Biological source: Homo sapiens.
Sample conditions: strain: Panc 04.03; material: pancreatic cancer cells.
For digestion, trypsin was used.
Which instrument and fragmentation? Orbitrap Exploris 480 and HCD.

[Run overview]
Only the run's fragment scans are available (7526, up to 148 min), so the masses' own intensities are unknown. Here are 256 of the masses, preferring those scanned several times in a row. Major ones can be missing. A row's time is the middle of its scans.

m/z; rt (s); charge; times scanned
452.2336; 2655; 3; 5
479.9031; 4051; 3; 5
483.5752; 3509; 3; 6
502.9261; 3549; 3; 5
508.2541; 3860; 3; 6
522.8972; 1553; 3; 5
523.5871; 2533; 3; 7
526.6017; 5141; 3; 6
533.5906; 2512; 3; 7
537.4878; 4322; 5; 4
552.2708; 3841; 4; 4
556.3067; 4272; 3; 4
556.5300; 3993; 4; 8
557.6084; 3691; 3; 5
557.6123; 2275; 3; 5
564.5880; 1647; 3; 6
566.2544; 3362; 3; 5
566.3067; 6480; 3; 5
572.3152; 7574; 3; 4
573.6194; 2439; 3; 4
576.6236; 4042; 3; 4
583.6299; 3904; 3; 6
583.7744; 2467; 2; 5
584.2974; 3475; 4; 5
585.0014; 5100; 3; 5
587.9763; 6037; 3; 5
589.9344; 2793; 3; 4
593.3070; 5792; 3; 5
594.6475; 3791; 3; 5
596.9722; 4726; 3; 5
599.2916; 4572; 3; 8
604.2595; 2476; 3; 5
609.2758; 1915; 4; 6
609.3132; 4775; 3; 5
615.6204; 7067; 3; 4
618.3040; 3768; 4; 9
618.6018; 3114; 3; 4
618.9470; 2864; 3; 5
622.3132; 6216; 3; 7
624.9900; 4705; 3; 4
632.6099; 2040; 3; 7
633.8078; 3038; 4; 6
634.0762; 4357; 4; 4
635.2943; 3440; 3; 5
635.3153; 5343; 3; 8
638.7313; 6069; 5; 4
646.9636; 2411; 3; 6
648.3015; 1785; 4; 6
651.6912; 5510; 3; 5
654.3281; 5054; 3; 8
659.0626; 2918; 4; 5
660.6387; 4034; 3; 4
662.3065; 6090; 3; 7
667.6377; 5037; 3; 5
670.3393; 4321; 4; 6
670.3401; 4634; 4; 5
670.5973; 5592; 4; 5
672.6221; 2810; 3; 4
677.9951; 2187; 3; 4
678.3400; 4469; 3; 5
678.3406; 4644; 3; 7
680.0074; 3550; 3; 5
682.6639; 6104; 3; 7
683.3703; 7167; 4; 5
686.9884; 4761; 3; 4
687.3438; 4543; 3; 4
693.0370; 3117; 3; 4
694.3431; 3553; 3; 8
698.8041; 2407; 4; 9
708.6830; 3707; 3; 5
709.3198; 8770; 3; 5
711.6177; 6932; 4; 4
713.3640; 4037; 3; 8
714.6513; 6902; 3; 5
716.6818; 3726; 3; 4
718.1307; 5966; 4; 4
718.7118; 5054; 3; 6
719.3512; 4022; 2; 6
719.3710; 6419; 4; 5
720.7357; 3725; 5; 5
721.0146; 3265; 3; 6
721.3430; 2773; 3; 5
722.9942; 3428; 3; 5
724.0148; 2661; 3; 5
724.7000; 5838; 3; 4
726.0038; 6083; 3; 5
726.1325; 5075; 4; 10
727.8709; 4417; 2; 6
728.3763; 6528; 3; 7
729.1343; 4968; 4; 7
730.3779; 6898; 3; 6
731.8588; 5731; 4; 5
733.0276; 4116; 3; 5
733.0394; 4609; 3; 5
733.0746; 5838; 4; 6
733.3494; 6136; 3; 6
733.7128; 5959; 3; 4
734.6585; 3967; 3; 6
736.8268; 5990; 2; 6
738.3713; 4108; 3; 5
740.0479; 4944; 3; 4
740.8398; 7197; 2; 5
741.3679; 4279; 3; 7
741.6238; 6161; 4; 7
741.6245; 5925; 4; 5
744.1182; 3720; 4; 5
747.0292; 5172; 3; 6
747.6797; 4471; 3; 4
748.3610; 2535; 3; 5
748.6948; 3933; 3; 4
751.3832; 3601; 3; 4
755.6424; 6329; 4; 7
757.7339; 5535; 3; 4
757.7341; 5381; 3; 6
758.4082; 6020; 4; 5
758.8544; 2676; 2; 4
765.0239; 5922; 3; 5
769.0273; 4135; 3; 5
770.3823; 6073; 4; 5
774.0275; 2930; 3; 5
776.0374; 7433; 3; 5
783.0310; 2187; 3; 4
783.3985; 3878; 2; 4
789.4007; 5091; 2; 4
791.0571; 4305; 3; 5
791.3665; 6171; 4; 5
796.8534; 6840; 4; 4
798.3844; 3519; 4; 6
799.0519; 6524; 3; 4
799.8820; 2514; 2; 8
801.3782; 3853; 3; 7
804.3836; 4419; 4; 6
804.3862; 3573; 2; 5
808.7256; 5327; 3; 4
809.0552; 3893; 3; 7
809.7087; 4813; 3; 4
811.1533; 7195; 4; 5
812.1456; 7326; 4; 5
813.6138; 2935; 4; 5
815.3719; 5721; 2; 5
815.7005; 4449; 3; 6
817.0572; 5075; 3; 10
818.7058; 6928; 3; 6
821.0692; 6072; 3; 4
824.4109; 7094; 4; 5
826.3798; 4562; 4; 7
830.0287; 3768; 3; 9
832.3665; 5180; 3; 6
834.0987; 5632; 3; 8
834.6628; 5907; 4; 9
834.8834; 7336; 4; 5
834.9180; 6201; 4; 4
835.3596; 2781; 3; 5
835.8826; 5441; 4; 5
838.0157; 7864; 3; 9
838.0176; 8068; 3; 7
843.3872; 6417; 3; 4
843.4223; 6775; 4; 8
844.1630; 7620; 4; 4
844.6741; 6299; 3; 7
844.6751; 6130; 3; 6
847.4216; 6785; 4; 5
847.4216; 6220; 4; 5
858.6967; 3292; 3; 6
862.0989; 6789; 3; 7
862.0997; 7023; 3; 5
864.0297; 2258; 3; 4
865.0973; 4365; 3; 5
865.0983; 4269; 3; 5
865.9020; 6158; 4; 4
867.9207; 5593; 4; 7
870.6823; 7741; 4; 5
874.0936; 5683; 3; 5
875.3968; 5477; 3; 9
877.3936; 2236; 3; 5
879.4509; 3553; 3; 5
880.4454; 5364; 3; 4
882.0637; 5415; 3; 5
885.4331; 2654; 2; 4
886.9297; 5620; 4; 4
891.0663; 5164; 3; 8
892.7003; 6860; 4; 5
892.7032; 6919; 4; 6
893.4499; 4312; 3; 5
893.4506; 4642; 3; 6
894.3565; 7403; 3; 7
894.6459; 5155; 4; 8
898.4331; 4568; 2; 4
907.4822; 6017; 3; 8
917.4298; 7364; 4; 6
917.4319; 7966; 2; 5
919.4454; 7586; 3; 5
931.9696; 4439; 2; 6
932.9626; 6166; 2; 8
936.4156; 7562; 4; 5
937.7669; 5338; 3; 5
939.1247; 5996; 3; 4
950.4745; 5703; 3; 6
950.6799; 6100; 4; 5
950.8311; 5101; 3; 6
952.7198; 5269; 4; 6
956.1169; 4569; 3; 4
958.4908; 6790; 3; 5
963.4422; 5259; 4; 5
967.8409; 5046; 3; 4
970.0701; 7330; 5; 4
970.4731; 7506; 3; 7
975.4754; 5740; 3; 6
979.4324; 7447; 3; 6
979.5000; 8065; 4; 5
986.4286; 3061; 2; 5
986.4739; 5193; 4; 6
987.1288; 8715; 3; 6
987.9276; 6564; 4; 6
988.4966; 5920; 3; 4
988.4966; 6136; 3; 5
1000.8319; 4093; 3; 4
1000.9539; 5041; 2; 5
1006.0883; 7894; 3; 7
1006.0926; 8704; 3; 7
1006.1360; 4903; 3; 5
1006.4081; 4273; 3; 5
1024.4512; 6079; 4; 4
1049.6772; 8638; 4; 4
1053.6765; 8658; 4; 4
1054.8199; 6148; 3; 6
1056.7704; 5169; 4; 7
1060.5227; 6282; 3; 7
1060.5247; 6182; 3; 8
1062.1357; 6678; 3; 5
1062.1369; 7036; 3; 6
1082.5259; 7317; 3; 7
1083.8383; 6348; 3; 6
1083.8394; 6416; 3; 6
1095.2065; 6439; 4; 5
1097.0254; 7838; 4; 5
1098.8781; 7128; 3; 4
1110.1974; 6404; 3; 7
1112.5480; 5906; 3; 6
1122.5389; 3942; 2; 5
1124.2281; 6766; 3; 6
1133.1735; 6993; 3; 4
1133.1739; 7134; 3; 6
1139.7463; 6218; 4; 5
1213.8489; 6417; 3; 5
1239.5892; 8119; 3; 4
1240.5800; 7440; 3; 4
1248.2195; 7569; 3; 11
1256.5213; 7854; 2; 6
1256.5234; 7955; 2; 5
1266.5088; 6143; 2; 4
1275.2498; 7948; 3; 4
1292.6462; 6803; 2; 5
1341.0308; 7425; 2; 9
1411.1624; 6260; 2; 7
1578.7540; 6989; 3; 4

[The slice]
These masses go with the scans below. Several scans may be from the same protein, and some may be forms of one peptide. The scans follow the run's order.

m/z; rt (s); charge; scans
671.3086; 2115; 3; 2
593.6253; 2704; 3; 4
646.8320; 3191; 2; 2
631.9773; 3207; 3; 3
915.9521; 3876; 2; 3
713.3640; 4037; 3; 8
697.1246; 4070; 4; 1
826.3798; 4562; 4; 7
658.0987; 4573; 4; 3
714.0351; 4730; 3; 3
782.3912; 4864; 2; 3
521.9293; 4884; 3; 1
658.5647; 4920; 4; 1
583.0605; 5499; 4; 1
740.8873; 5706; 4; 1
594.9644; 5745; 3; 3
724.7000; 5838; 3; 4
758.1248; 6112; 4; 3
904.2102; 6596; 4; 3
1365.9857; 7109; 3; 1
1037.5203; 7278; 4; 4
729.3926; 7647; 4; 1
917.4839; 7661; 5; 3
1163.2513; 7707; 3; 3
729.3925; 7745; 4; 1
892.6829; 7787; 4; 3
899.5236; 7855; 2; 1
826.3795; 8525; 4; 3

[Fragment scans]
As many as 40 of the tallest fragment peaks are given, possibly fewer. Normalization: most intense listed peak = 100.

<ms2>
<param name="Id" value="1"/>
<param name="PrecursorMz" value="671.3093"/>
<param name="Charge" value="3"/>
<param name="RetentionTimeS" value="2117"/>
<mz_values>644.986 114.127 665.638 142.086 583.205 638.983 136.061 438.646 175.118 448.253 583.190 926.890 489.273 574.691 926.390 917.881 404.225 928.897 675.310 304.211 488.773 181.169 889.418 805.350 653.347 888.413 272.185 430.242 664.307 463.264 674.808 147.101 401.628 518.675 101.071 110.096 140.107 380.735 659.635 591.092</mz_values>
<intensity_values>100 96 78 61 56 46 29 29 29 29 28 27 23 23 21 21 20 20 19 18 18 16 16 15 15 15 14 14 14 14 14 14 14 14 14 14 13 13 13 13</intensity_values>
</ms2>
Marked peaks:
175.118	y1 +R
404.225	y3 +TQ
664.307	y5 +ME
380.735	b4++
488.773	b6++ +TD
674.808	b8++ +Y[Phospho]E
272.185	b2-NH3++
665.638	precursor-NH3+++
101.071	Q immonium
675.310	b8++ isotope
Leading candidate: [TMTpro]-RVAETDY[Phospho]EMETQR
Chance of being right: 0.90
Competing matches: n/a

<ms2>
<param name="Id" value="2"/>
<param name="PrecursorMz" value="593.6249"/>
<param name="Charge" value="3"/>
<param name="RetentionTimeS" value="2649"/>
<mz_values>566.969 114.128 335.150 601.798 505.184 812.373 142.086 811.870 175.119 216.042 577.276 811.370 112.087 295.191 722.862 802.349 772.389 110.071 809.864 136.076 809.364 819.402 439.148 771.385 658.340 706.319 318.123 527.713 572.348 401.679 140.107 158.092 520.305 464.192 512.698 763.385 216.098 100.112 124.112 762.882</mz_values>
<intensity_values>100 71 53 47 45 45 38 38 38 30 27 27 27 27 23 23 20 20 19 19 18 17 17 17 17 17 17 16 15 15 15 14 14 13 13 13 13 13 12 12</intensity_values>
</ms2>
Marked peaks:
175.119	y1 +R
335.150	y2 +C[Carbamidomethyl]
464.192	y3 +E
577.276	y4 +L
706.319	y5 +E
819.402	y6 +L
295.191	b2++ +[TMTpro]-QR
601.798	b6++
658.340	b7++ +L
722.862	b8++ +E
158.092	y1-NH3
318.123	y2-NH3
572.348	b2-NH3
112.087	R-NH3 immonium
136.076	Y immonium
216.042	Y(ph) immonium
Leading candidate: [TMTpro]-QRQY[Phospho]LELEC[Carbamidomethyl]R
Chance of being right: 0.99
Competing matches: n/a

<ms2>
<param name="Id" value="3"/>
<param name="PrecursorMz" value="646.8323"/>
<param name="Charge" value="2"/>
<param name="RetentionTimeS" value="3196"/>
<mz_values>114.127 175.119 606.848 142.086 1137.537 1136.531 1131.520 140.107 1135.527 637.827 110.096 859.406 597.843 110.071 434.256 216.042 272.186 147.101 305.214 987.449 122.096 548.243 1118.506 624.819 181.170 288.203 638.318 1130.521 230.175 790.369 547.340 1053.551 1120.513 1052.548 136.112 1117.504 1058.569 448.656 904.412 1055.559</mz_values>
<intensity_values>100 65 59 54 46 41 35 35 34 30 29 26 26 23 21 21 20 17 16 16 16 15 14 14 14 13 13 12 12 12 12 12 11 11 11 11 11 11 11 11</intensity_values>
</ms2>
Marked peaks:
175.119	y1 +R
288.203	y2 +I
859.406	y6
434.256	b1 +[TMTpro]-E
547.340	b2 +I
790.369	b3 +Y[Phospho]
904.412	b4 +N
987.449	b5-H2O
597.843	precursor-H3PO4++
637.827	precursor-H2O++
638.318	precursor-NH3++
216.042	Y(ph) immonium
305.214	whole tag
Leading candidate: [TMTpro]-EIY[Phospho]NTIR
Chance of being right: 0.50
Competing matches: [TMTpro]-ELY[Phospho]NTIR (confidence 0.50)
These differ only by I and L, which have the same mass.

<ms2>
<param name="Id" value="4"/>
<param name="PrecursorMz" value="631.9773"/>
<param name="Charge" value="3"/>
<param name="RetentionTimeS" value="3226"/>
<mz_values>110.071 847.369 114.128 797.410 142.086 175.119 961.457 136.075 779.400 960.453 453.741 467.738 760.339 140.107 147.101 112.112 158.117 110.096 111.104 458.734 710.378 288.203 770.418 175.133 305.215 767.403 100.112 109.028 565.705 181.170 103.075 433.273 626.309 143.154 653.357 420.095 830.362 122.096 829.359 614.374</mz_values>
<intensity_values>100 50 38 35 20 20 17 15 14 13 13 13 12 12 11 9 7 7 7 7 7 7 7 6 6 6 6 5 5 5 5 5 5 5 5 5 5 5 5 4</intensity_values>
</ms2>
Marked peaks:
175.119	y1 +R
288.203	y2 +L
760.339	y6
847.369	y7 +S
960.453	y8 +I
433.273	b2 +[TMTpro]-AG
653.357	b4 +YG
710.378	b5 +G
797.410	b6 +S
467.738	b7++ +H
829.359	y7-H2O
779.400	b6-H2O
458.734	b7-H2O++
110.071	H immonium
136.075	Y immonium
305.215	whole tag
830.362	y7-H2O isotope
Leading candidate: [TMTpro]-AGYGGSHISGY[Phospho]ATLR
Chance of being right: 0.99
Competing matches: n/a

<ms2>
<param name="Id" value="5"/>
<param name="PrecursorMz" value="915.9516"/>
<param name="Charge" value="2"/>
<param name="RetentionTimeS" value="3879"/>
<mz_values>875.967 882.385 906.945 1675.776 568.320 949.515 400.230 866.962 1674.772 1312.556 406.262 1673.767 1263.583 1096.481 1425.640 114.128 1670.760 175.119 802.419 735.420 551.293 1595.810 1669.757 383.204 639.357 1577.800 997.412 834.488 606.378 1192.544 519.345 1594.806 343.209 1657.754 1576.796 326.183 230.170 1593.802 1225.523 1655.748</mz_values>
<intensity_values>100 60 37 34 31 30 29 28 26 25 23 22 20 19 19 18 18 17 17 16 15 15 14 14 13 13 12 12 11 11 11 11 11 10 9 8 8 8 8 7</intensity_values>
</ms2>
Marked peaks:
175.119	y1 +R
343.209	y3 +PA
400.230	y4 +G
568.320	y6 +PA
639.357	y7 +A
882.385	y8 +Y[Phospho]
997.412	y9 +D
1096.481	y10 +V
1225.523	y11 +E
1312.556	y12 +S
1425.640	y13 +L
406.262	b1 +[TMTpro]-T
519.345	b2 +L
606.378	b3 +S
735.420	b4 +E
834.488	b5 +V
949.515	b6 +D
1192.544	b7 +Y[Phospho]
1263.583	b8 +A
326.183	y3-NH3
383.204	y4-NH3
551.293	y6-NH3
866.962	precursor-H3PO4++
906.945	precursor-H2O++
Leading candidate: [TMTpro]-TLSEVDY[Phospho]APAGPAR
Chance of being right: 0.99
Competing matches: n/a

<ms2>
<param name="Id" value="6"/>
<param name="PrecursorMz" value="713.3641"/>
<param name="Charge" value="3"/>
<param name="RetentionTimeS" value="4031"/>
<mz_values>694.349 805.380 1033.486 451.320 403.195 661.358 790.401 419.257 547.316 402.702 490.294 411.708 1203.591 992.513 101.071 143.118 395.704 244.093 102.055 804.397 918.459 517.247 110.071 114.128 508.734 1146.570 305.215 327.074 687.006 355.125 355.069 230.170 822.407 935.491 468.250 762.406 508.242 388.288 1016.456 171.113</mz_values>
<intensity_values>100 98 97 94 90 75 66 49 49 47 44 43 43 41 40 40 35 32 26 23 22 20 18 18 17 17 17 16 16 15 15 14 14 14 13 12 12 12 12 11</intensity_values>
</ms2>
Marked peaks:
451.320	y1 +K[TMTpro]
694.349	y2 +Y[Phospho]
822.407	y3 +Q
411.708	y3++
935.491	y4 +I
468.250	y4++
992.513	y5 +G
419.257	b1 +[TMTpro]-N
490.294	b2 +A
547.316	b3 +G
661.358	b4 +N
790.401	b5 +E
918.459	b6 +Q
1033.486	b7 +D
1146.570	b8 +L
1203.591	b9 +G
804.397	y3-H2O
805.380	y3-NH3
403.195	y3-NH3++
1016.456	b7-NH3
762.406	a5
143.118	internal-LG-CO
171.113	internal-LG
244.093	internal-NE
101.071	Q immonium
102.055	E immonium
305.215	whole tag
Leading candidate: [TMTpro]-NAGNEQDLGIQY[Phospho]K[TMTpro]
Chance of being right: 0.99
Competing matches: n/a

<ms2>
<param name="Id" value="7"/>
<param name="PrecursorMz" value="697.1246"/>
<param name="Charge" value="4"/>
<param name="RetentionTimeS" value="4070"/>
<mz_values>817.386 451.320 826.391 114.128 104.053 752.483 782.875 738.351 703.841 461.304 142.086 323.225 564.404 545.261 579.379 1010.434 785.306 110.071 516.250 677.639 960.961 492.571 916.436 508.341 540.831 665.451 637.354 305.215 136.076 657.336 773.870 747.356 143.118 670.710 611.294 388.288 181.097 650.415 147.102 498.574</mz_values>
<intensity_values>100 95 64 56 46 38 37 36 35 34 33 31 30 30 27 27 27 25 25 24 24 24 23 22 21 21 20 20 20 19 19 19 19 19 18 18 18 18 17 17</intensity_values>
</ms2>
Marked peaks:
451.320	y1 +K[TMTpro]
564.404	y2 +L
665.451	y3 +T
752.483	y4 +S
703.841	b9++
747.356	b10++ +S
498.574	b10+++
782.875	b11++ +A
826.391	b12++ +S
960.961	b15++ +PTA
738.351	b10-H2O++
773.870	b11-H2O++
817.386	b12-H2O++
916.436	b14-H2O++
136.076	Y immonium
305.215	whole tag
Leading candidate: [TMTpro]-RSGRDY[Phospho]STVSASPTALSTLK[TMTpro]
Chance of being right: 0.90
Competing matches: n/a

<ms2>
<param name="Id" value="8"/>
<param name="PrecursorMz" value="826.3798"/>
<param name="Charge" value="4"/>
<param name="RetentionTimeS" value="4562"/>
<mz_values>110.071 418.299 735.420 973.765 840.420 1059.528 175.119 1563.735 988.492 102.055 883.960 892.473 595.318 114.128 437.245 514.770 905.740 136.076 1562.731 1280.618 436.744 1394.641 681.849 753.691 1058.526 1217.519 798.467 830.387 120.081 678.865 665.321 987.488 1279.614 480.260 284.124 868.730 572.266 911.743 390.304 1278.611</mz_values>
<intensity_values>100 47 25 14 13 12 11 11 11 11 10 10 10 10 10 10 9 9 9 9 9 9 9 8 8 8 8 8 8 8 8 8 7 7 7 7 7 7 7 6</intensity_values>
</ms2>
Marked peaks:
175.119	y1 +R
840.420	y7
987.488	y8 +F
1058.526	y9 +A
1278.611	y11 +GY
418.299	b1 +[TMTpro]-L
735.420	b4 +STE
436.744	b5++ +H
480.260	b6++ +S
514.770	b7-H2O++
390.304	a1
284.124	internal-PAD
102.055	E immonium
110.071	H immonium
120.081	F immonium
136.076	Y immonium
437.245	b5++ isotope
1279.614	y11 isotope
1280.618	y11 2nd isotope
Leading candidate: [TMTpro]-LSTEHSSVSEY[Phospho]HPADGYAFSSNIYTR
Chance of being right: 0.70
Competing matches: [TMTpro]-LSTEHSS[Phospho]VSEYHPADGYAFSSNIYTR (confidence 0.15)
Too few site-determining ions to place the modification firmly.

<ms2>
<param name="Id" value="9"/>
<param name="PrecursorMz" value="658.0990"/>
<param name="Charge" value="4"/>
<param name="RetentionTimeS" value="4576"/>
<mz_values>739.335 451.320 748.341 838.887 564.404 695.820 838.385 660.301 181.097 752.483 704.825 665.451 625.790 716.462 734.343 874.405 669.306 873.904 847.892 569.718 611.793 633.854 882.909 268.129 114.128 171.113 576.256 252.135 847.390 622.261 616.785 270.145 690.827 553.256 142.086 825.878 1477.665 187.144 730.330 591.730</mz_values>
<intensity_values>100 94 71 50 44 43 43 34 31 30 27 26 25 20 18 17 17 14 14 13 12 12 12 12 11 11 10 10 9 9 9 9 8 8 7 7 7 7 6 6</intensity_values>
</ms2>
Relative to scan 7, the neutral mass is about 156.10 Da lighter. Recurring here: that scan's y1, y2, y3 and y4. Shifted by that mass, divided by the ion's charge: scan 7's b9++ to 625.790 (b8++ here), b10++ to 669.306 (b9++ here), b11++ to 704.825 (b10++ here), b12++ to 748.341 (b11++ here), b15++ to 882.909 (b14++ here).
Marked peaks:
451.320	y1 +K[TMTpro]
564.404	y2 +L
665.451	y3 +T
752.483	y4 +S
576.256	b7++
625.790	b8++ +V
669.306	b9++ +S
704.825	b10++ +A
748.341	b11++ +S
847.390	b13++ +PT
882.909	b14++ +A
616.785	b8-H2O++
660.301	b9-H2O++
695.820	b10-H2O++
1477.665	b11-H2O
739.335	b11-H2O++
838.385	b13-H2O++
873.904	b14-H2O++
252.135	internal-PTA-H2O
270.145	internal-PTA
838.887	b13-H2O++ isotope
847.892	b13++ isotope
874.405	b14-H2O++ isotope
Leading candidate: [TMTpro]-SGRDY[Phospho]STVSASPTALSTLK[TMTpro]
Chance of being right: 0.99
Competing matches: n/a

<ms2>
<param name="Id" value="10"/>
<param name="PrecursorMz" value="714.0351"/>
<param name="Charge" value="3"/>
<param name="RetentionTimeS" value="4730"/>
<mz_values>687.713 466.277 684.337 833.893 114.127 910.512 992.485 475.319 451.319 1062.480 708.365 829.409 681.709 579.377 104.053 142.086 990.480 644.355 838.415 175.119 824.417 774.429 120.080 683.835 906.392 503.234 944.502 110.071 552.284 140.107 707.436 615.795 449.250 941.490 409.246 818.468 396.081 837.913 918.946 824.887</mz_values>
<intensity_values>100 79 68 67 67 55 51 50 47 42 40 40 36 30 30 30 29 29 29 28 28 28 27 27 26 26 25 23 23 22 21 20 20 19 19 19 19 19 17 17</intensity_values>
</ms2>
Marked peaks:
175.119	y1 +R
466.277	y4 +PPP
910.512	y8
683.835	y11++ +Y[Phospho]GR
475.319	b2 +[TMTpro]-GL
774.429	b5 +PSD
615.795	b8++ +Y[Phospho]GR
837.913	b12++
449.250	y4-NH3
708.365	precursor-NH3+++
120.080	F immonium
838.415	b12++ isotope
Leading candidate: [TMTpro]-GLPSDY[Phospho]GRPLSFPPPR
Chance of being right: 0.90
Competing matches: n/a

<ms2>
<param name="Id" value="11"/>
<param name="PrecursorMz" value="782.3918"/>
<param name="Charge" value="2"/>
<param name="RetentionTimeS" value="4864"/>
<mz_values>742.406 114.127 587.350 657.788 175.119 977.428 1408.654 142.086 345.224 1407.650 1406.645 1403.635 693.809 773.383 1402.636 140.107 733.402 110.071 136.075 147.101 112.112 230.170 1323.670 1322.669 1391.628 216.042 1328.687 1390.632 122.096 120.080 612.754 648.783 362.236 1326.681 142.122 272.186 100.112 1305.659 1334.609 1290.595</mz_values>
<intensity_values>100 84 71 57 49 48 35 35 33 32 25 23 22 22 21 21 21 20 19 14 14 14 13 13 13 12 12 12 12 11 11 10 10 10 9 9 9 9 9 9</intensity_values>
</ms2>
Marked peaks:
175.119	y1 +R
345.224	y3 +AV
587.350	y5 +LE
362.236	b1 +[TMTpro]-G
977.428	b6
1290.595	b9 +LEA
733.402	precursor-H3PO4++
773.383	precursor-H2O++
136.075	Y immonium
216.042	Y(ph) immonium
Leading candidate: [TMTpro]-GSY[Phospho]GLDLEAVR
Chance of being right: 0.99
Competing matches: n/a

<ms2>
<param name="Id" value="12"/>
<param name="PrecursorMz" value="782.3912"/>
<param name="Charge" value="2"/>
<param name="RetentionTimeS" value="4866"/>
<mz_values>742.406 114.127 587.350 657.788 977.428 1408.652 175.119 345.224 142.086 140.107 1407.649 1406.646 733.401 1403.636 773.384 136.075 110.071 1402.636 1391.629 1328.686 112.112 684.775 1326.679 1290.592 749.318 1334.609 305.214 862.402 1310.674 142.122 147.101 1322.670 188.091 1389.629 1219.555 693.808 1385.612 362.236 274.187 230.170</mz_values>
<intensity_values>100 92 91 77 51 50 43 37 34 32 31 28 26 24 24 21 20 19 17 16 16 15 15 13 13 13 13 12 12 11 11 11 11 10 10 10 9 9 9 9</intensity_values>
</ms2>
Same precursor as scan 11 and at about the same time. Shared peaks include that scan's b1, b6, b9, y1, y3 and y5.
Marked peaks:
175.119	y1 +R
274.187	y2 +V
345.224	y3 +A
587.350	y5 +LE
362.236	b1 +[TMTpro]-G
749.318	b4 +SY[Phospho]G
862.402	b5 +L
977.428	b6 +D
1219.555	b8 +LE
1290.592	b9 +A
733.401	precursor-H3PO4++
773.384	precursor-H2O++
136.075	Y immonium
305.214	whole tag
Leading candidate: [TMTpro]-GSY[Phospho]GLDLEAVR
Chance of being right: 0.99
Competing matches: n/a

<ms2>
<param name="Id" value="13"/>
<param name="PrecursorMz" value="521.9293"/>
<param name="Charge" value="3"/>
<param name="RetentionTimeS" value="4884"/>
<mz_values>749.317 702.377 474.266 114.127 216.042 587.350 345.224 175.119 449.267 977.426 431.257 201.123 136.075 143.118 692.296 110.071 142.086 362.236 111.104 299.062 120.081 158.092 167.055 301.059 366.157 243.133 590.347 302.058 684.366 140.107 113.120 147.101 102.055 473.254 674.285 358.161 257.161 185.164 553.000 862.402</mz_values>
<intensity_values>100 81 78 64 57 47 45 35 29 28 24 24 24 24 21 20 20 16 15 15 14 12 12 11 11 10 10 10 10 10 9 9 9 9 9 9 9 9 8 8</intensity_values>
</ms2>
Same neutral mass as scan 12, at another charge and at about the same time. Recurring here: that scan's b1, b4, b5, b6, y1, y3 and y5.
Marked peaks:
175.119	y1 +R
345.224	y3 +AV
474.266	y4 +E
587.350	y5 +L
702.377	y6 +D
362.236	b1 +[TMTpro]-G
449.267	b2 +S
692.296	b3 +Y[Phospho]
749.317	b4 +G
862.402	b5 +L
977.426	b6 +D
158.092	y1-NH3
257.161	y2-NH3
684.366	y6-H2O
431.257	b2-H2O
674.285	b3-H2O
243.133	internal-LE
301.059	internal-Y[Phospho]G
358.161	internal-DLE
102.055	E immonium
136.075	Y immonium
216.042	Y(ph) immonium
Leading candidate: [TMTpro]-GSY[Phospho]GLDLEAVR
Chance of being right: 0.99
Competing matches: n/a

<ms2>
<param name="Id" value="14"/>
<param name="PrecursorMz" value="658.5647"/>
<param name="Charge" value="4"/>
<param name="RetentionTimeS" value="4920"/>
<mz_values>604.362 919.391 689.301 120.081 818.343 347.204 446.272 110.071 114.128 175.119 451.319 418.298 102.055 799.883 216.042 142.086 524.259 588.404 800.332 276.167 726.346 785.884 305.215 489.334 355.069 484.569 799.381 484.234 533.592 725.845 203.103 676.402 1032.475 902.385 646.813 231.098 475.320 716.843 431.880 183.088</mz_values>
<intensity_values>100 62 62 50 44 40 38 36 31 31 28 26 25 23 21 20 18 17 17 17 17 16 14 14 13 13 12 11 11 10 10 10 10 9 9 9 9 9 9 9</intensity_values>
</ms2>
Marked peaks:
175.119	y1 +R
276.167	y2 +T
347.204	y3 +A
446.272	y4 +V
689.301	y5 +Y[Phospho]
818.343	y6 +E
919.391	y7 +T
800.332	y6-H2O
102.055	E immonium
216.042	Y(ph) immonium
305.215	whole tag
Leading candidate: [TMTpro]-SLGDLPEGPEDQAVTEY[Phospho]VATR
Chance of being right: 0.90
Competing matches: n/a

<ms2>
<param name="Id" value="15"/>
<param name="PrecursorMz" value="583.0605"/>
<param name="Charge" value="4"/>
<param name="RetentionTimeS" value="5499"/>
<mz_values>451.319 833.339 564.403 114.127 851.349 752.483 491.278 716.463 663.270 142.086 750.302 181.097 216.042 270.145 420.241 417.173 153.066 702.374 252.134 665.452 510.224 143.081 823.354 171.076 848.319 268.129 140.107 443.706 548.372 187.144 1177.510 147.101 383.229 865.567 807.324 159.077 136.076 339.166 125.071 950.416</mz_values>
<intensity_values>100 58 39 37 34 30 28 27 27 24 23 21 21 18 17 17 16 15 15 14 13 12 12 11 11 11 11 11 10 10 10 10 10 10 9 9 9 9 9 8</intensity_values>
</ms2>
Relative to scan 9, the neutral mass is about 300.15 Da lighter. Shared peaks include scan 9's y1, y2, y3 and y4.
Marked peaks:
451.319	y1 +K[TMTpro]
564.403	y2 +L
665.452	y3 +T
752.483	y4 +S
865.567	y5 +L
420.241	b1 +[TMTpro]-D
663.270	b2 +Y[Phospho]
750.302	b3 +S
851.349	b4 +T
950.416	b5 +V
833.339	b4-H2O
1177.510	b8-H2O
823.354	a4
159.077	internal-SA
252.134	internal-PTA-H2O
270.145	internal-PTA
383.229	internal-PTAL
136.076	Y immonium
216.042	Y(ph) immonium
Leading candidate: [TMTpro]-DY[Phospho]STVSASPTALSTLK[TMTpro]
Chance of being right: 0.99
Competing matches: n/a

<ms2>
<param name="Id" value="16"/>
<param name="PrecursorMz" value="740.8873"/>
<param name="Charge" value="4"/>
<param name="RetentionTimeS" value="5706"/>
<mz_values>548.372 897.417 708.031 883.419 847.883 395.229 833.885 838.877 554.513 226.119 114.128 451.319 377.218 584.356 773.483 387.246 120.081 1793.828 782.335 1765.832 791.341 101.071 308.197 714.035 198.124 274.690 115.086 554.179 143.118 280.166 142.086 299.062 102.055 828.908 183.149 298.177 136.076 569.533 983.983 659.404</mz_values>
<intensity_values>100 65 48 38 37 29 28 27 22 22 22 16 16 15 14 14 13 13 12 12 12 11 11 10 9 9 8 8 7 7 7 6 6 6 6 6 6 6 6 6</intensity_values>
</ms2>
Marked peaks:
451.319	y1 +K[TMTpro]
548.372	y2 +P
274.690	y2++
773.483	y4 +PQ
387.246	y4++
584.356	y8++
897.417	b5
791.341	b10++
847.883	b11++ +L
1793.828	b12 +V
659.404	y3-NH3
782.335	b10-H2O++
838.877	b11-H2O++
1765.832	a12
198.124	internal-PQ-CO
226.119	internal-PQ
280.166	internal-PLS-H2O
298.177	internal-PLS
308.197	internal-PPL
395.229	internal-PPLS
101.071	Q immonium
102.055	E immonium
136.076	Y immonium
Leading candidate: [TMTpro]-MESMNRPY[Phospho]TSLVPPLSPQPK[TMTpro]
Chance of being right: 0.90
Competing matches: n/a

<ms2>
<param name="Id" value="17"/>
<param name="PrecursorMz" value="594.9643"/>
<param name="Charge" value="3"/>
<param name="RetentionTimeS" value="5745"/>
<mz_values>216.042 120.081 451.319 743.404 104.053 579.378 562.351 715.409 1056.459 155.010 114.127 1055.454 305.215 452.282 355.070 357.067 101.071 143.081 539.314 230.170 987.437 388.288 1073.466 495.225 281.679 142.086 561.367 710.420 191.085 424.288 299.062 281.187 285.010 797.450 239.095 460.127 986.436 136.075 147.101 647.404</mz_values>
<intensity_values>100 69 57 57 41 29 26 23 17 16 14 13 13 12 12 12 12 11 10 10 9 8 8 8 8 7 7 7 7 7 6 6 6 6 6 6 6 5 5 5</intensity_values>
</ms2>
Marked peaks:
451.319	y1 +K[TMTpro]
579.378	y2 +Q
710.420	y3 +M
797.450	y4 +S
452.282	b1 +[TMTpro]-F
539.314	b2 +S
743.404	b4 +GF
986.436	b5 +Y[Phospho]
1073.466	b6 +S
561.367	y2-H2O
562.351	y2-NH3
281.679	y2-NH3++
1055.454	b6-H2O
424.288	a1
715.409	a4
101.071	Q immonium
104.053	M immonium
120.081	F immonium
136.075	Y immonium
216.042	Y(ph) immonium
305.215	whole tag
Leading candidate: [TMTpro]-FSGFY[Phospho]SMQK[TMTpro]
Chance of being right: 0.99
Competing matches: n/a

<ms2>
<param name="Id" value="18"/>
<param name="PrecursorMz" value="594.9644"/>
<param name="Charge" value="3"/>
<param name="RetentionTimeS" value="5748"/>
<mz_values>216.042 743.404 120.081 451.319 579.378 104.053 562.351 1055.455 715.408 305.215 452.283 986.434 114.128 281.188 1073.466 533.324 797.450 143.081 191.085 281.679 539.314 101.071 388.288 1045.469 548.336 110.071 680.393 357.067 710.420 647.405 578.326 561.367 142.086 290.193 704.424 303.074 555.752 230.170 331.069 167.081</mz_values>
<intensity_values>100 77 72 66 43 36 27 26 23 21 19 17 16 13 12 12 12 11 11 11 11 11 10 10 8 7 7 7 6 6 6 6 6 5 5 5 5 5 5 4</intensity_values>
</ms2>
The same precursor as scan 17 and at about the same time. Recurring here: scan 17's b2, b4, b5, b6, y1, y2, y3 and y4.
Marked peaks:
451.319	y1 +K[TMTpro]
579.378	y2 +Q
290.193	y2++
710.420	y3 +M
797.450	y4 +S
452.283	b1 +[TMTpro]-F
539.314	b2 +S
743.404	b4 +GF
986.434	b5 +Y[Phospho]
1073.466	b6 +S
561.367	y2-H2O
562.351	y2-NH3
281.679	y2-NH3++
578.326	b3-H2O
1055.455	b6-H2O
715.408	a4
1045.469	a6
303.074	internal-Y[Phospho]S-CO
331.069	internal-Y[Phospho]S
101.071	Q immonium
104.053	M immonium
120.081	F immonium
216.042	Y(ph) immonium
305.215	whole tag
Leading candidate: [TMTpro]-FSGFY[Phospho]SMQK[TMTpro]
Chance of being right: 0.99
Competing matches: n/a

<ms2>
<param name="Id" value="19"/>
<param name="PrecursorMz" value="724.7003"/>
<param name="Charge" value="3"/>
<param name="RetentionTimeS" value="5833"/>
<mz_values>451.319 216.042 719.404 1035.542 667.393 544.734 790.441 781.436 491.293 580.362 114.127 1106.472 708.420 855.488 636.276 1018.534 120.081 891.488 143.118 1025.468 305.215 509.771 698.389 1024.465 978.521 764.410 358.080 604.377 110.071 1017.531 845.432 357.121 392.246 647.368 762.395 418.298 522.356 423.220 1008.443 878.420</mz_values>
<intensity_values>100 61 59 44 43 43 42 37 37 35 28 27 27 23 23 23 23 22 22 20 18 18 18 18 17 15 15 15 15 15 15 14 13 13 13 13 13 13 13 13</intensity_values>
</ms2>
Marked peaks:
451.319	y1 +K[TMTpro]
580.362	y2 +E
667.393	y3 +S
781.436	y4 +N
1024.465	y5 +Y[Phospho]
491.293	b1 +[TMTpro]-W
604.377	b2 +I
719.404	b3 +D
790.441	b4 +A
891.488	b5 +T
978.521	b6 +S
1035.542	b7 +G
764.410	y4-NH3
1017.531	b7-H2O
357.121	internal-IY[Phospho]
358.080	internal-Y[Phospho]N
216.042	Y(ph) immonium
305.215	whole tag
1025.468	y5 isotope
Leading candidate: [TMTpro]-WIDATSGIY[Phospho]NSEK[TMTpro]
Chance of being right: 0.99
Competing matches: n/a

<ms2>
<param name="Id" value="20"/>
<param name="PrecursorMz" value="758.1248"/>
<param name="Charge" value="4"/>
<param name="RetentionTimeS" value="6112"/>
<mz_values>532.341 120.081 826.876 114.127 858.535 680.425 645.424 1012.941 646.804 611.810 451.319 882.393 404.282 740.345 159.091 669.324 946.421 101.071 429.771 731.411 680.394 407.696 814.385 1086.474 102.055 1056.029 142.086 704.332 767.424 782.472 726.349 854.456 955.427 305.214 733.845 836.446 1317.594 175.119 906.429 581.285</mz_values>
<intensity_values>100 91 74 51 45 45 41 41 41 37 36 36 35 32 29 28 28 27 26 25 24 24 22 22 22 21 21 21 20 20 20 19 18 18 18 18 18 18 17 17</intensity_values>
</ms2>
Marked peaks:
175.119	y1 +R
611.810	y7++
669.324	y8++ +D
733.845	y9++ +E
826.876	y11++ +GE
955.427	y13++ +EQ
1012.941	y14++ +D
1086.474	y15++ +F
404.282	b1 +[TMTpro]-V
532.341	b2 +Q
645.424	b3 +L
858.535	b5 +NV
882.393	y12-NH3++
946.421	y13-H2O++
101.071	Q immonium
102.055	E immonium
120.081	F immonium
305.214	whole tag
Leading candidate: [TMTpro]-VQLNVFDEQGEEDSY[Phospho]DLK[TMTpro]GR
Chance of being right: 0.99
Competing matches: n/a

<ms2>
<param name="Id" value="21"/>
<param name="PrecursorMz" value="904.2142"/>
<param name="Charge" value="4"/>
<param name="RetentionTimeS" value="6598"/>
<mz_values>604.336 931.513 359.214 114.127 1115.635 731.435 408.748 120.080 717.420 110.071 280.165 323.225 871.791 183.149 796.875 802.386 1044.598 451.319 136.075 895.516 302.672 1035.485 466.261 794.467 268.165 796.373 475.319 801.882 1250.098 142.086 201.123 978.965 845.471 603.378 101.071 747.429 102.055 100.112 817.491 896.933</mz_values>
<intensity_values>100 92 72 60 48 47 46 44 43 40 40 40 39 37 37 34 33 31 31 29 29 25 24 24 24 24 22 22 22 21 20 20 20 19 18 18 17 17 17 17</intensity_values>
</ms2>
Marked peaks:
451.319	y1 +K[TMTpro]
794.467	y4 +QTN
895.516	y5 +T
796.373	y10++
1250.098	y18++
604.336	b3 +[TMTpro]-GNQ
717.420	b4 +L
931.513	b6 +VD
1044.598	b7 +L
1115.635	b8 +A
268.165	internal-PLG
101.071	Q immonium
110.071	H immonium
136.075	Y immonium
796.875	y10++ isotope
Leading candidate: [TMTpro]-GNQLVDLAPLGYNYTVNY[Phospho]TTHTQTNK[TMTpro]
Chance of being right: 0.75
Competing matches: [TMTpro]-GNQLVDLAPLGYNY[Phospho]TVNYTTHTQTNK[TMTpro] (confidence 0.05); [TMTpro]-GNQLVDLAPLGY[Phospho]NYTVNYTTHTQTNK[TMTpro] (confidence 0.05)
Too few site-determining ions to place the modification firmly.

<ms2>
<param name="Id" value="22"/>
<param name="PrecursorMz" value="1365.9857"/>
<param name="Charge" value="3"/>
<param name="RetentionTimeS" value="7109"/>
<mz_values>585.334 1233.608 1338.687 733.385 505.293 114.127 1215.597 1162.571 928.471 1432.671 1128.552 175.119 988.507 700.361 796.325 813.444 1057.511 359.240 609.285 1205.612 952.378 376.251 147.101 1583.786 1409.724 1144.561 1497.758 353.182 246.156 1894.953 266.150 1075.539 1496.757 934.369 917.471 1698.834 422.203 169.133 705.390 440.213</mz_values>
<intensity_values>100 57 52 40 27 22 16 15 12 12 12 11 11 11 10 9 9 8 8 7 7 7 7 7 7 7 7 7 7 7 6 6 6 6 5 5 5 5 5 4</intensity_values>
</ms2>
Marked peaks:
175.119	y1 +R
246.156	y2 +A
359.240	y3 +L
585.334	y5 +PE
700.361	y6 +D
813.444	y7 +I
928.471	y8 +D
1057.511	y9 +E
1128.552	y10 +A
1338.687	y12 +PL
1409.724	y13 +A
1496.757	y14 +S
1583.786	y15 +S
376.251	b1 +[TMTpro]-A
505.293	b2 +E
733.385	b4 +PM
917.471	b6 +PS
988.507	b7 +A
1075.539	b8 +S
1162.571	b9 +S
1233.608	b10 +A
1144.561	b9-H2O
1215.597	b10-H2O
705.390	a4
1205.612	a10
266.150	internal-APP
353.182	internal-SAPP
440.213	internal-PPASS
1497.758	y14 isotope
Leading candidate: [TMTpro]-AEPMPSASSAPPASSLY[Phospho]SSPVNSSAPLAEDIDPELAR
Chance of being right: 0.45
Competing matches: [TMTpro]-AEPMPSASSAPPASSLYSS[Phospho]PVNSSAPLAEDIDPELAR (confidence 0.25); [TMTpro]-AEPMPSASSAPPAS[Phospho]SLYSSPVNSSAPLAEDIDPELAR (confidence 0.10); [TMTpro]-AEPMPSASSAPPASSLYS[Phospho]SPVNSSAPLAEDIDPELAR (confidence 0.05)
Too few site-determining ions to place the modification firmly.

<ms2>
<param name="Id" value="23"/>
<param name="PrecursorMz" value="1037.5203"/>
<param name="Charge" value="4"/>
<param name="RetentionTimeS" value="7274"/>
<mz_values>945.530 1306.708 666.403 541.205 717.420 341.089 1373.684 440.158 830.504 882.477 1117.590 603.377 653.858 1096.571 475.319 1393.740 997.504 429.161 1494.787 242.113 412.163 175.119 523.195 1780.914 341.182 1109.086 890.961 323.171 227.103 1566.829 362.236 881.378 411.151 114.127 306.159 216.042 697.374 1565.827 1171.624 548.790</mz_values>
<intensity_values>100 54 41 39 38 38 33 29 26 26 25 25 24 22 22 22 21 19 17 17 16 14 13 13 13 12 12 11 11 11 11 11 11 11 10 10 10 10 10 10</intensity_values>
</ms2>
Marked peaks:
175.119	y1 +R
666.403	y5
882.477	y7 +TD
997.504	y8 +D
1096.571	y9 +V
548.790	y9++
1306.708	y11 +PI
653.858	y11++
1393.740	y12 +S
697.374	y12++
1494.787	y13 +T
1565.827	y14 +A
1780.914	y17 +GGT
890.961	y17++
1117.590	y22++
362.236	b1 +[TMTpro]-G
475.319	b2 +I
603.377	b3 +Q
717.420	b4 +N
830.504	b5 +I
945.530	b6 +D
1171.624	b8 +PE
1373.684	b10 +SD
1109.086	y22-NH3++
227.103	internal-PE
242.113	internal-PGS
341.089	internal-PY[Phospho]
341.182	internal-PGSV
429.161	internal-DPES
440.158	internal-PY[Phospho]V
541.205	internal-PY[Phospho]VT
216.042	Y(ph) immonium
1566.829	y14 isotope
Leading candidate: [TMTpro]-GIQNIDPESDPY[Phospho]VTPGSVLGGTATSPIVDTDHQLLR
Chance of being right: 0.60
Competing matches: [TMTpro]-GIQNIDPESDPYVT[Phospho]PGSVLGGTATSPIVDTDHQLLR (confidence 0.35)
Too few site-determining ions to place the modification firmly.

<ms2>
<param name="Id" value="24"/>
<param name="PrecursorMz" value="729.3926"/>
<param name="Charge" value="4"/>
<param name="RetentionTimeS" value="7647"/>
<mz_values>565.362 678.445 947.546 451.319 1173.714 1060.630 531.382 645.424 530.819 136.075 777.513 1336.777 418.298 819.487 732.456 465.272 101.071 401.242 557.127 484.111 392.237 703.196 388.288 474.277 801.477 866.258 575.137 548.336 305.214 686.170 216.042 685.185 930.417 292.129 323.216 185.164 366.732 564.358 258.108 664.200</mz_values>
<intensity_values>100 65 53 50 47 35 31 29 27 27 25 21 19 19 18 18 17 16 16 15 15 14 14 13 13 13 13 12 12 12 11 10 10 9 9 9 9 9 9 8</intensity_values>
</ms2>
Marked peaks:
451.319	y1 +K[TMTpro]
565.362	y2 +N
678.445	y3 +L
777.513	y4 +V
418.298	b1 +[TMTpro]-L
531.382	b2 +I
645.424	b3 +N
732.456	b4 +S
819.487	b5 +S
947.546	b6 +Q
1060.630	b7 +L
1173.714	b8 +L
1336.777	b9 +Y
548.336	y2-NH3
530.819	y7-H2O++
801.477	b5-H2O
258.108	internal-QE
292.129	internal-YQ
575.137	internal-EY[Phospho]SD
664.200	internal-YQEY[Phospho]
101.071	Q immonium
136.075	Y immonium
216.042	Y(ph) immonium
305.214	whole tag
Leading candidate: [TMTpro]-LINSSQLLYQEY[Phospho]SDVVLNK[TMTpro]
Chance of being right: 0.70
Competing matches: [TMTpro]-LINSSQLLYQEYS[Phospho]DVVLNK[TMTpro] (confidence 0.25)
Too few site-determining ions to place the modification firmly.

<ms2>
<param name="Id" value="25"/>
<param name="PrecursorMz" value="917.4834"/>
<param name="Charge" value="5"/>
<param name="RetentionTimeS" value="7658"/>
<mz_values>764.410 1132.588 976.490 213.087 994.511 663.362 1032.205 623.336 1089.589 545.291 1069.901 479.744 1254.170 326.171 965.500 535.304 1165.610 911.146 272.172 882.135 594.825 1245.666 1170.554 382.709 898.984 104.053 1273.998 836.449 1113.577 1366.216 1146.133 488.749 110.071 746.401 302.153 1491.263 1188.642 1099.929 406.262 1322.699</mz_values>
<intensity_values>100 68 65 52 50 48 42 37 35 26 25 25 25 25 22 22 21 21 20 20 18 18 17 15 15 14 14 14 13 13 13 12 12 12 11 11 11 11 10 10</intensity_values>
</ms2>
Marked peaks:
272.172	y2 +PR
1170.554	y10
898.984	y13++ +PPK[TMTpro]
1146.133	y17++
1254.170	y19++ +SE
836.449	y19+++
1322.699	y20++ +H
882.135	y20+++
1366.216	y21++ +S
911.146	y21+++
965.500	y22+++ +Y
1032.205	y24+++ +LS
1069.901	y25+++ +L
1113.577	y26+++ +M
1132.588	y27+++ +G
1165.610	y28+++ +V
1273.998	y31+++ +PDL
406.262	b1 +[TMTpro]-T
535.304	b2 +E
663.362	b3 +Q
764.410	b4 +T
976.490	b6 +PD
1188.642	b8 +LV
1245.666	b9 +G
1491.263	b24++
994.511	b24+++
746.401	b4-H2O
213.087	internal-PD
302.153	internal-GML
326.171	internal-PDL
104.053	M immonium
110.071	H immonium
Leading candidate: [TMTpro]-TEQTPDLVGMLLSYSHSELPQRPPK[TMTpro]PAIY[Phospho]SSVTPR
Chance of being right: 0.98
Competing matches: n/a

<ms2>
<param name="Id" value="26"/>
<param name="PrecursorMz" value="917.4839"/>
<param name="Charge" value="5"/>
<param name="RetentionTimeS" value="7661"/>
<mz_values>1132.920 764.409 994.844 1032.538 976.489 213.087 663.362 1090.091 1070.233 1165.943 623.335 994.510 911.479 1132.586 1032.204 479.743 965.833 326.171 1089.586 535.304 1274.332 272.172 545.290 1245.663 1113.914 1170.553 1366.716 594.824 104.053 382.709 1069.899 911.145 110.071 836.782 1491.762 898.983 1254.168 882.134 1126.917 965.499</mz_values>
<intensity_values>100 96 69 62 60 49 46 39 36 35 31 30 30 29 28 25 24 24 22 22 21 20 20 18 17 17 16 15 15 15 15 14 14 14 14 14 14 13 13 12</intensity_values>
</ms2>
Same precursor as scan 25 and at about the same time. Shared peaks include that scan's y13++, y19++, y20+++, y21+++, y22+++, y24+++, y25+++ and y27+++.
Marked peaks:
272.172	y2 +PR
1170.553	y10
898.983	y13++ +PPK[TMTpro]
1254.168	y19++
882.134	y20+++ +H
911.145	y21+++ +S
965.499	y22+++ +Y
1032.204	y24+++ +LS
1069.899	y25+++ +L
1132.586	y27+++ +GM
535.304	b2 +[TMTpro]-TE
663.362	b3 +Q
764.409	b4 +T
976.489	b6 +PD
1245.663	b9 +LVG
994.510	b24+++
213.087	internal-PD
326.171	internal-PDL
104.053	M immonium
110.071	H immonium
911.479	y21+++ isotope
965.833	y22+++ isotope
994.844	b24+++ isotope
1032.538	y24+++ isotope
1070.233	y25+++ isotope
1132.920	y27+++ isotope
Leading candidate: [TMTpro]-TEQTPDLVGMLLSYSHSELPQRPPK[TMTpro]PAIY[Phospho]SSVTPR
Chance of being right: 0.95
Competing matches: n/a

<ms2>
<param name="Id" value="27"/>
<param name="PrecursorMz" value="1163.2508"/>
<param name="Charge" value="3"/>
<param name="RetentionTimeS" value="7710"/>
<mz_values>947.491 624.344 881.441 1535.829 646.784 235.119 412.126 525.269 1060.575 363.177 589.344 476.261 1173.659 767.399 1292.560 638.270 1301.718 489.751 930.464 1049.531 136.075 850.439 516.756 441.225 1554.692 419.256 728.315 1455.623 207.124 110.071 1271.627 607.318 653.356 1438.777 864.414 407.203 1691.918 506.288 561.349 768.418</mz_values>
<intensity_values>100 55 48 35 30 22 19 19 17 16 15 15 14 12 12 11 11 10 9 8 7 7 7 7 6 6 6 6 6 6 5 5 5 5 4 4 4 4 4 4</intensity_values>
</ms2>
Marked peaks:
624.344	y6
850.439	y8 +PE
947.491	y9 +P
1060.575	y10 +L
1173.659	y11 +L
1301.718	y12 +Q
1438.777	y13 +H
1535.829	y14 +P
768.418	y14++
1691.918	y16 +GV
419.256	b1 +[TMTpro]-N
506.288	b2 +S
653.356	b3 +F
767.399	b4 +N
881.441	b5 +N
1049.531	b7 +PA
1292.560	b8 +Y[Phospho]
1455.623	b9 +Y
1554.692	b10 +V
607.318	y6-NH3
930.464	y9-NH3
864.414	b5-NH3
207.124	internal-PH-CO
235.119	internal-PH
363.177	internal-PHQ
412.126	internal-PAY[Phospho]
476.261	internal-PHQL
589.344	internal-PHQLL
110.071	H immonium
136.075	Y immonium
Leading candidate: [TMTpro]-NSFNNPAY[Phospho]YVLEGVPHQLLPPEPPSPAR
Chance of being right: 0.98
Competing matches: n/a

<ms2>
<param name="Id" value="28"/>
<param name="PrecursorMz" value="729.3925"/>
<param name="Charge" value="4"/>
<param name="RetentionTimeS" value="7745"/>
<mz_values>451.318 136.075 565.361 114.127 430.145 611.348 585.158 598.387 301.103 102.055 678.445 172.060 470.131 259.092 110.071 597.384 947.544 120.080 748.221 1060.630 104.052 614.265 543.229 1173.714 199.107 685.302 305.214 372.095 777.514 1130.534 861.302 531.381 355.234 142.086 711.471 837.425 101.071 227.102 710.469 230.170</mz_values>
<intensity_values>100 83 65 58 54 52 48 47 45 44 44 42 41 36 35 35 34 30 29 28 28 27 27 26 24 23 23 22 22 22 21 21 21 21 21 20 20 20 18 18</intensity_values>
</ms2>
Marked peaks:
451.318	y1 +K[TMTpro]
565.361	y2 +N
678.445	y3 +L
777.514	y4 +V
531.381	b2 +[TMTpro]-LI
947.544	b6
1060.630	b7 +L
1173.714	b8 +L
355.234	internal-QLL
101.071	Q immonium
102.055	E immonium
136.075	Y immonium
305.214	whole tag
Leading candidate: [TMTpro]-LINSSQLLY[Phospho]QEYSDVVLNK[TMTpro]
Chance of being right: 0.75
Competing matches: [TMTpro]-LINSSQLLYQEY[Phospho]SDVVLNK[TMTpro] (confidence 0.15)
Too few site-determining ions to place the modification firmly.

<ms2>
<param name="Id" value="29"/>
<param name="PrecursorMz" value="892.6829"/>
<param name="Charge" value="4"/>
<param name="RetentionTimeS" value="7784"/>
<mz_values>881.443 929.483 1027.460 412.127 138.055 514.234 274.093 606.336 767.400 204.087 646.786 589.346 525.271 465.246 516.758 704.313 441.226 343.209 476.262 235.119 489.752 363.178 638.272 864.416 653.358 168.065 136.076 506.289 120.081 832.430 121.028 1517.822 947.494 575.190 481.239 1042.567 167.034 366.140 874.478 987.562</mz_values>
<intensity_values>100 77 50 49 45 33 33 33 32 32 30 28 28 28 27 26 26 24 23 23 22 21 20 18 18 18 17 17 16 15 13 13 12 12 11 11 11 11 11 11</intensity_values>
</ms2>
Compared with scan 27, this peptide measures about 79.97 Da heavier. The peaks in common include that scan's b2, b3, b4 and b5. Moved by the same mass: scan 27's y6 to 704.313, y9 to 1027.460.
Marked peaks:
343.209	y3 +PAR
704.313	y6 +PPS[Phospho]
1027.460	y9 +PPE
514.234	y9++
506.289	b2 +[TMTpro]-NS
653.358	b3 +F
767.400	b4 +N
881.443	b5 +N
606.336	y6-H3PO4
832.430	y8-H3PO4
929.483	y9-H3PO4
465.246	y9-H3PO4++
1042.567	y10-H3PO4
1517.822	y14-H3PO4
864.416	b5-NH3
235.119	internal-PH
363.178	internal-PHQ
412.127	internal-PAY[Phospho]
476.262	internal-PHQL
575.190	internal-PAY[Phospho]Y
589.346	internal-PHQLL
120.081	F immonium
136.076	Y immonium
Leading candidate: [TMTpro]-NSFNNPAY[Phospho]YVLEGVPHQLLPPEPPS[Phospho]PAR
Chance of being right: 0.80
Competing matches: [TMTpro]-NSFNNPAYY[Phospho]VLEGVPHQLLPPEPPS[Phospho]PAR (confidence 0.10)
Too few site-determining ions to place the modification firmly.

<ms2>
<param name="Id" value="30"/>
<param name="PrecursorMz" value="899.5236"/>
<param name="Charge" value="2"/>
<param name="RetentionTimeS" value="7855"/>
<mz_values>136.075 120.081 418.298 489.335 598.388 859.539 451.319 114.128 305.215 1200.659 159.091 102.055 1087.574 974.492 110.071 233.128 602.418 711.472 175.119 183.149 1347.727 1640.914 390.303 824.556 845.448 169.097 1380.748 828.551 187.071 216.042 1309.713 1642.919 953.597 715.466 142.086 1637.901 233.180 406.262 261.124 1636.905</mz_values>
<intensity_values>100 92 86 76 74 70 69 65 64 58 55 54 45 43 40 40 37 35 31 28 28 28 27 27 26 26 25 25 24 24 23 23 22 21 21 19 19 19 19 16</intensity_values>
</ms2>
Marked peaks:
451.319	y1 +K[TMTpro]
598.388	y2 +F
711.472	y3 +L
824.556	y4 +L
953.597	y5 +E
1309.713	y7 +IY[Phospho]
1380.748	y8 +A
418.298	b1 +[TMTpro]-I
489.335	b2 +A
602.418	b3 +I
845.448	b4 +Y[Phospho]
974.492	b5 +E
1087.574	b6 +L
1200.659	b7 +L
1347.727	b8 +F
390.303	a1
102.055	E immonium
120.081	F immonium
136.075	Y immonium
216.042	Y(ph) immonium
305.215	whole tag
Leading candidate: [TMTpro]-IAIY[Phospho]ELLFK[TMTpro]
Chance of being right: 0.99
Competing matches: n/a

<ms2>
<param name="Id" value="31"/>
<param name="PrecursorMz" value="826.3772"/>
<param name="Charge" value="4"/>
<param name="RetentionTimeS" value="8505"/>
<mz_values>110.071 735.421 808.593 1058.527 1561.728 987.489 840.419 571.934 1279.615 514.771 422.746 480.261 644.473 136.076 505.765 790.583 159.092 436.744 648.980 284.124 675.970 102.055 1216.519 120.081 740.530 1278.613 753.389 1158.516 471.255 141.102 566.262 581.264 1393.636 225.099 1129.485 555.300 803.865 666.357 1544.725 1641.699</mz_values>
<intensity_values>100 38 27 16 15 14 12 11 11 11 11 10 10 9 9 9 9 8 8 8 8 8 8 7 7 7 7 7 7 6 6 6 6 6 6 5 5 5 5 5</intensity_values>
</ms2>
Marked peaks:
666.357	y5
753.389	y6 +S
840.419	y7 +S
987.489	y8 +F
1058.527	y9 +A
1278.613	y11 +GY
1393.636	y12 +D
1561.728	y14 +PA
735.421	b4
436.744	b5++ +H
480.261	b6++ +S
581.264	b12+++
1158.516	b18++
471.255	b6-H2O++
514.771	b7-H2O++
225.099	internal-HS
284.124	internal-PAD
102.055	E immonium
110.071	H immonium
120.081	F immonium
136.076	Y immonium
Leading candidate: [TMTpro]-LSTEHSSVSEY[Phospho]HPADGYAFSSNIYTR
Chance of being right: 0.55
Competing matches: [TMTpro]-LSTEHSS[Phospho]VSEYHPADGYAFSSNIYTR (confidence 0.15); [TMTpro]-LSTEHS[Phospho]SVSEYHPADGYAFSSNIYTR (confidence 0.15)
Too few site-determining ions to place the modification firmly.

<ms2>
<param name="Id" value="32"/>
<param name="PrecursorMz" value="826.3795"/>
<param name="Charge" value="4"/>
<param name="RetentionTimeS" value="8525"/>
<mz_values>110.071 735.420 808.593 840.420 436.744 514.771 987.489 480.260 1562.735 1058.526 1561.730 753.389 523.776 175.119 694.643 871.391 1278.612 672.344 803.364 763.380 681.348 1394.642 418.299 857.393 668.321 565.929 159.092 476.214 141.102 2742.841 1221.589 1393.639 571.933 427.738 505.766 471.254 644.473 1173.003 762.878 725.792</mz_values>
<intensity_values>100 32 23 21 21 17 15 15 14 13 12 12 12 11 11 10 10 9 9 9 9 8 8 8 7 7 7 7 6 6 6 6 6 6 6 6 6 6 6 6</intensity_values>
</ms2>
Marked peaks:
175.119	y1 +R
753.389	y6
840.420	y7 +S
987.489	y8 +F
1058.526	y9 +A
1221.589	y10 +Y
1278.612	y11 +G
1393.639	y12 +D
1561.730	y14 +PA
418.299	b1 +[TMTpro]-L
735.420	b4 +STE
436.744	b5++ +H
480.260	b6++ +S
523.776	b7++ +S
681.348	b10++ +VSE
871.391	b12++ +Y[Phospho]H
694.643	b16+++
427.738	b5-H2O++
471.254	b6-H2O++
514.771	b7-H2O++
672.344	b10-H2O++
110.071	H immonium
1394.642	y12 isotope
1562.735	y14 isotope
Leading candidate: [TMTpro]-LSTEHSSVSEY[Phospho]HPADGYAFSSNIYTR
Chance of being right: 0.90
Competing matches: n/a

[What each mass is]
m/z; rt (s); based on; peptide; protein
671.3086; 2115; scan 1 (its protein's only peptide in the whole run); [TMTpro]-RVAETDY[Phospho]EMETQR; NF1 (rests on one peptide)
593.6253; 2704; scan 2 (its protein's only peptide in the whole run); [TMTpro]-QRQY[Phospho]LELEC[Carbamidomethyl]R; TAOK1 (rests on one peptide)
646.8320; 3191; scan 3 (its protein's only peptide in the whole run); [TMTpro]-EIY[Phospho]NTIR (I or L uncertain); RASA1 (or a close relative) (rests on one peptide)
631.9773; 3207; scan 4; [TMTpro]-AGYGGSHISGY[Phospho]ATLR; RAPH1
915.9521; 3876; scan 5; [TMTpro]-TLSEVDY[Phospho]APAGPAR; INPPL1
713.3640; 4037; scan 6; [TMTpro]-NAGNEQDLGIQY[Phospho]K[TMTpro]; CTNNA1
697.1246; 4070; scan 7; [TMTpro]-RSGRDY[Phospho]STVSASPTALSTLK[TMTpro]; ARHGEF5
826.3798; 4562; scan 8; [TMTpro]-LSTEHSSVSEY[Phospho]HPADGYAFSSNIYTR (uncertain); EPS8, if the peptide is right
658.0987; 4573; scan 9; [TMTpro]-SGRDY[Phospho]STVSASPTALSTLK[TMTpro]; ARHGEF5
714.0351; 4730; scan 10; [TMTpro]-GLPSDY[Phospho]GRPLSFPPPR; INPPL1
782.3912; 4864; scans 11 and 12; [TMTpro]-GSY[Phospho]GLDLEAVR; INPPL1
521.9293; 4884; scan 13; [TMTpro]-GSY[Phospho]GLDLEAVR; INPPL1
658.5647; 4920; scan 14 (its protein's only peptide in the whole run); [TMTpro]-SLGDLPEGPEDQAVTEY[Phospho]VATR; MAPK15 (rests on one peptide)
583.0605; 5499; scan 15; [TMTpro]-DY[Phospho]STVSASPTALSTLK[TMTpro]; ARHGEF5
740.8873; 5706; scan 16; [TMTpro]-MESMNRPY[Phospho]TSLVPPLSPQPK[TMTpro]; RAPH1
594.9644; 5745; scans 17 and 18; [TMTpro]-FSGFY[Phospho]SMQK[TMTpro]; CRIM1
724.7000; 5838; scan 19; [TMTpro]-WIDATSGIY[Phospho]NSEK[TMTpro]; LMO7
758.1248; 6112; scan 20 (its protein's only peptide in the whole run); [TMTpro]-VQLNVFDEQGEEDSY[Phospho]DLK[TMTpro]GR; DIAPH1 (rests on one peptide)
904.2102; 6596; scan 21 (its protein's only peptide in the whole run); [TMTpro]-GNQLVDLAPLGYNYTVNY[Phospho]TTHTQTNK[TMTpro] (site uncertain); DTX2 (rests on one peptide)
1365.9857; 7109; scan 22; [TMTpro]-AEPMPSASSAPPASSLY[Phospho]SSPVNSSAPLAEDIDPELAR (site uncertain); HGS
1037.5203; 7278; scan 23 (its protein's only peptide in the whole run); [TMTpro]-GIQNIDPESDPY[Phospho]VTPGSVLGGTATSPIVDTDHQLLR (site uncertain); TNRC6B (rests on one peptide)
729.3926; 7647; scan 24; [TMTpro]-LINSSQLLYQEY[Phospho]SDVVLNK[TMTpro] (site uncertain); ARHGEF5
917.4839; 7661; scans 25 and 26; [TMTpro]-TEQTPDLVGMLLSYSHSELPQRPPK[TMTpro]PAIY[Phospho]SSVTPR; ARHGEF5
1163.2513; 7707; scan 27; [TMTpro]-NSFNNPAY[Phospho]YVLEGVPHQLLPPEPPSPAR; INPPL1
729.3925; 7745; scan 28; [TMTpro]-LINSSQLLY[Phospho]QEYSDVVLNK[TMTpro] (site uncertain); ARHGEF5
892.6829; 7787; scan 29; [TMTpro]-NSFNNPAY[Phospho]YVLEGVPHQLLPPEPPS[Phospho]PAR (site uncertain); INPPL1
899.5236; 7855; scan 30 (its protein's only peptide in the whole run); [TMTpro]-IAIY[Phospho]ELLFK[TMTpro]; RPS10 (rests on one peptide)
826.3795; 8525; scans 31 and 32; [TMTpro]-LSTEHSSVSEY[Phospho]HPADGYAFSSNIYTR; EPS8

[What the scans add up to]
- Scans 4 and 16: 2 peptides of Ras-associated and pleckstrin homology domains-containing protein 1 (RAPH1, Q70E73). These scans cover residues 595-614 and 1216-1230 of its 1250 residues.
- Scans 5, 10, 11, 12, 13, 27 and 29: 4 peptides of Phosphatidylinositol 3,4,5-trisphosphate 5-phosphatase 2 (INPPL1, O15357). These scans cover residues 188-198, 979-1006, 1129-1142 and 1157-1172 of its 1258 residues.
- Scans 7, 9, 15, 24, 25, 26 and 28: 5 peptides of Rho guanine nucleotide exchange factor 5 (ARHGEF5, Q12774). These scans cover residues 613-647, 651-670 and 1089-1107 of its 1597 residues.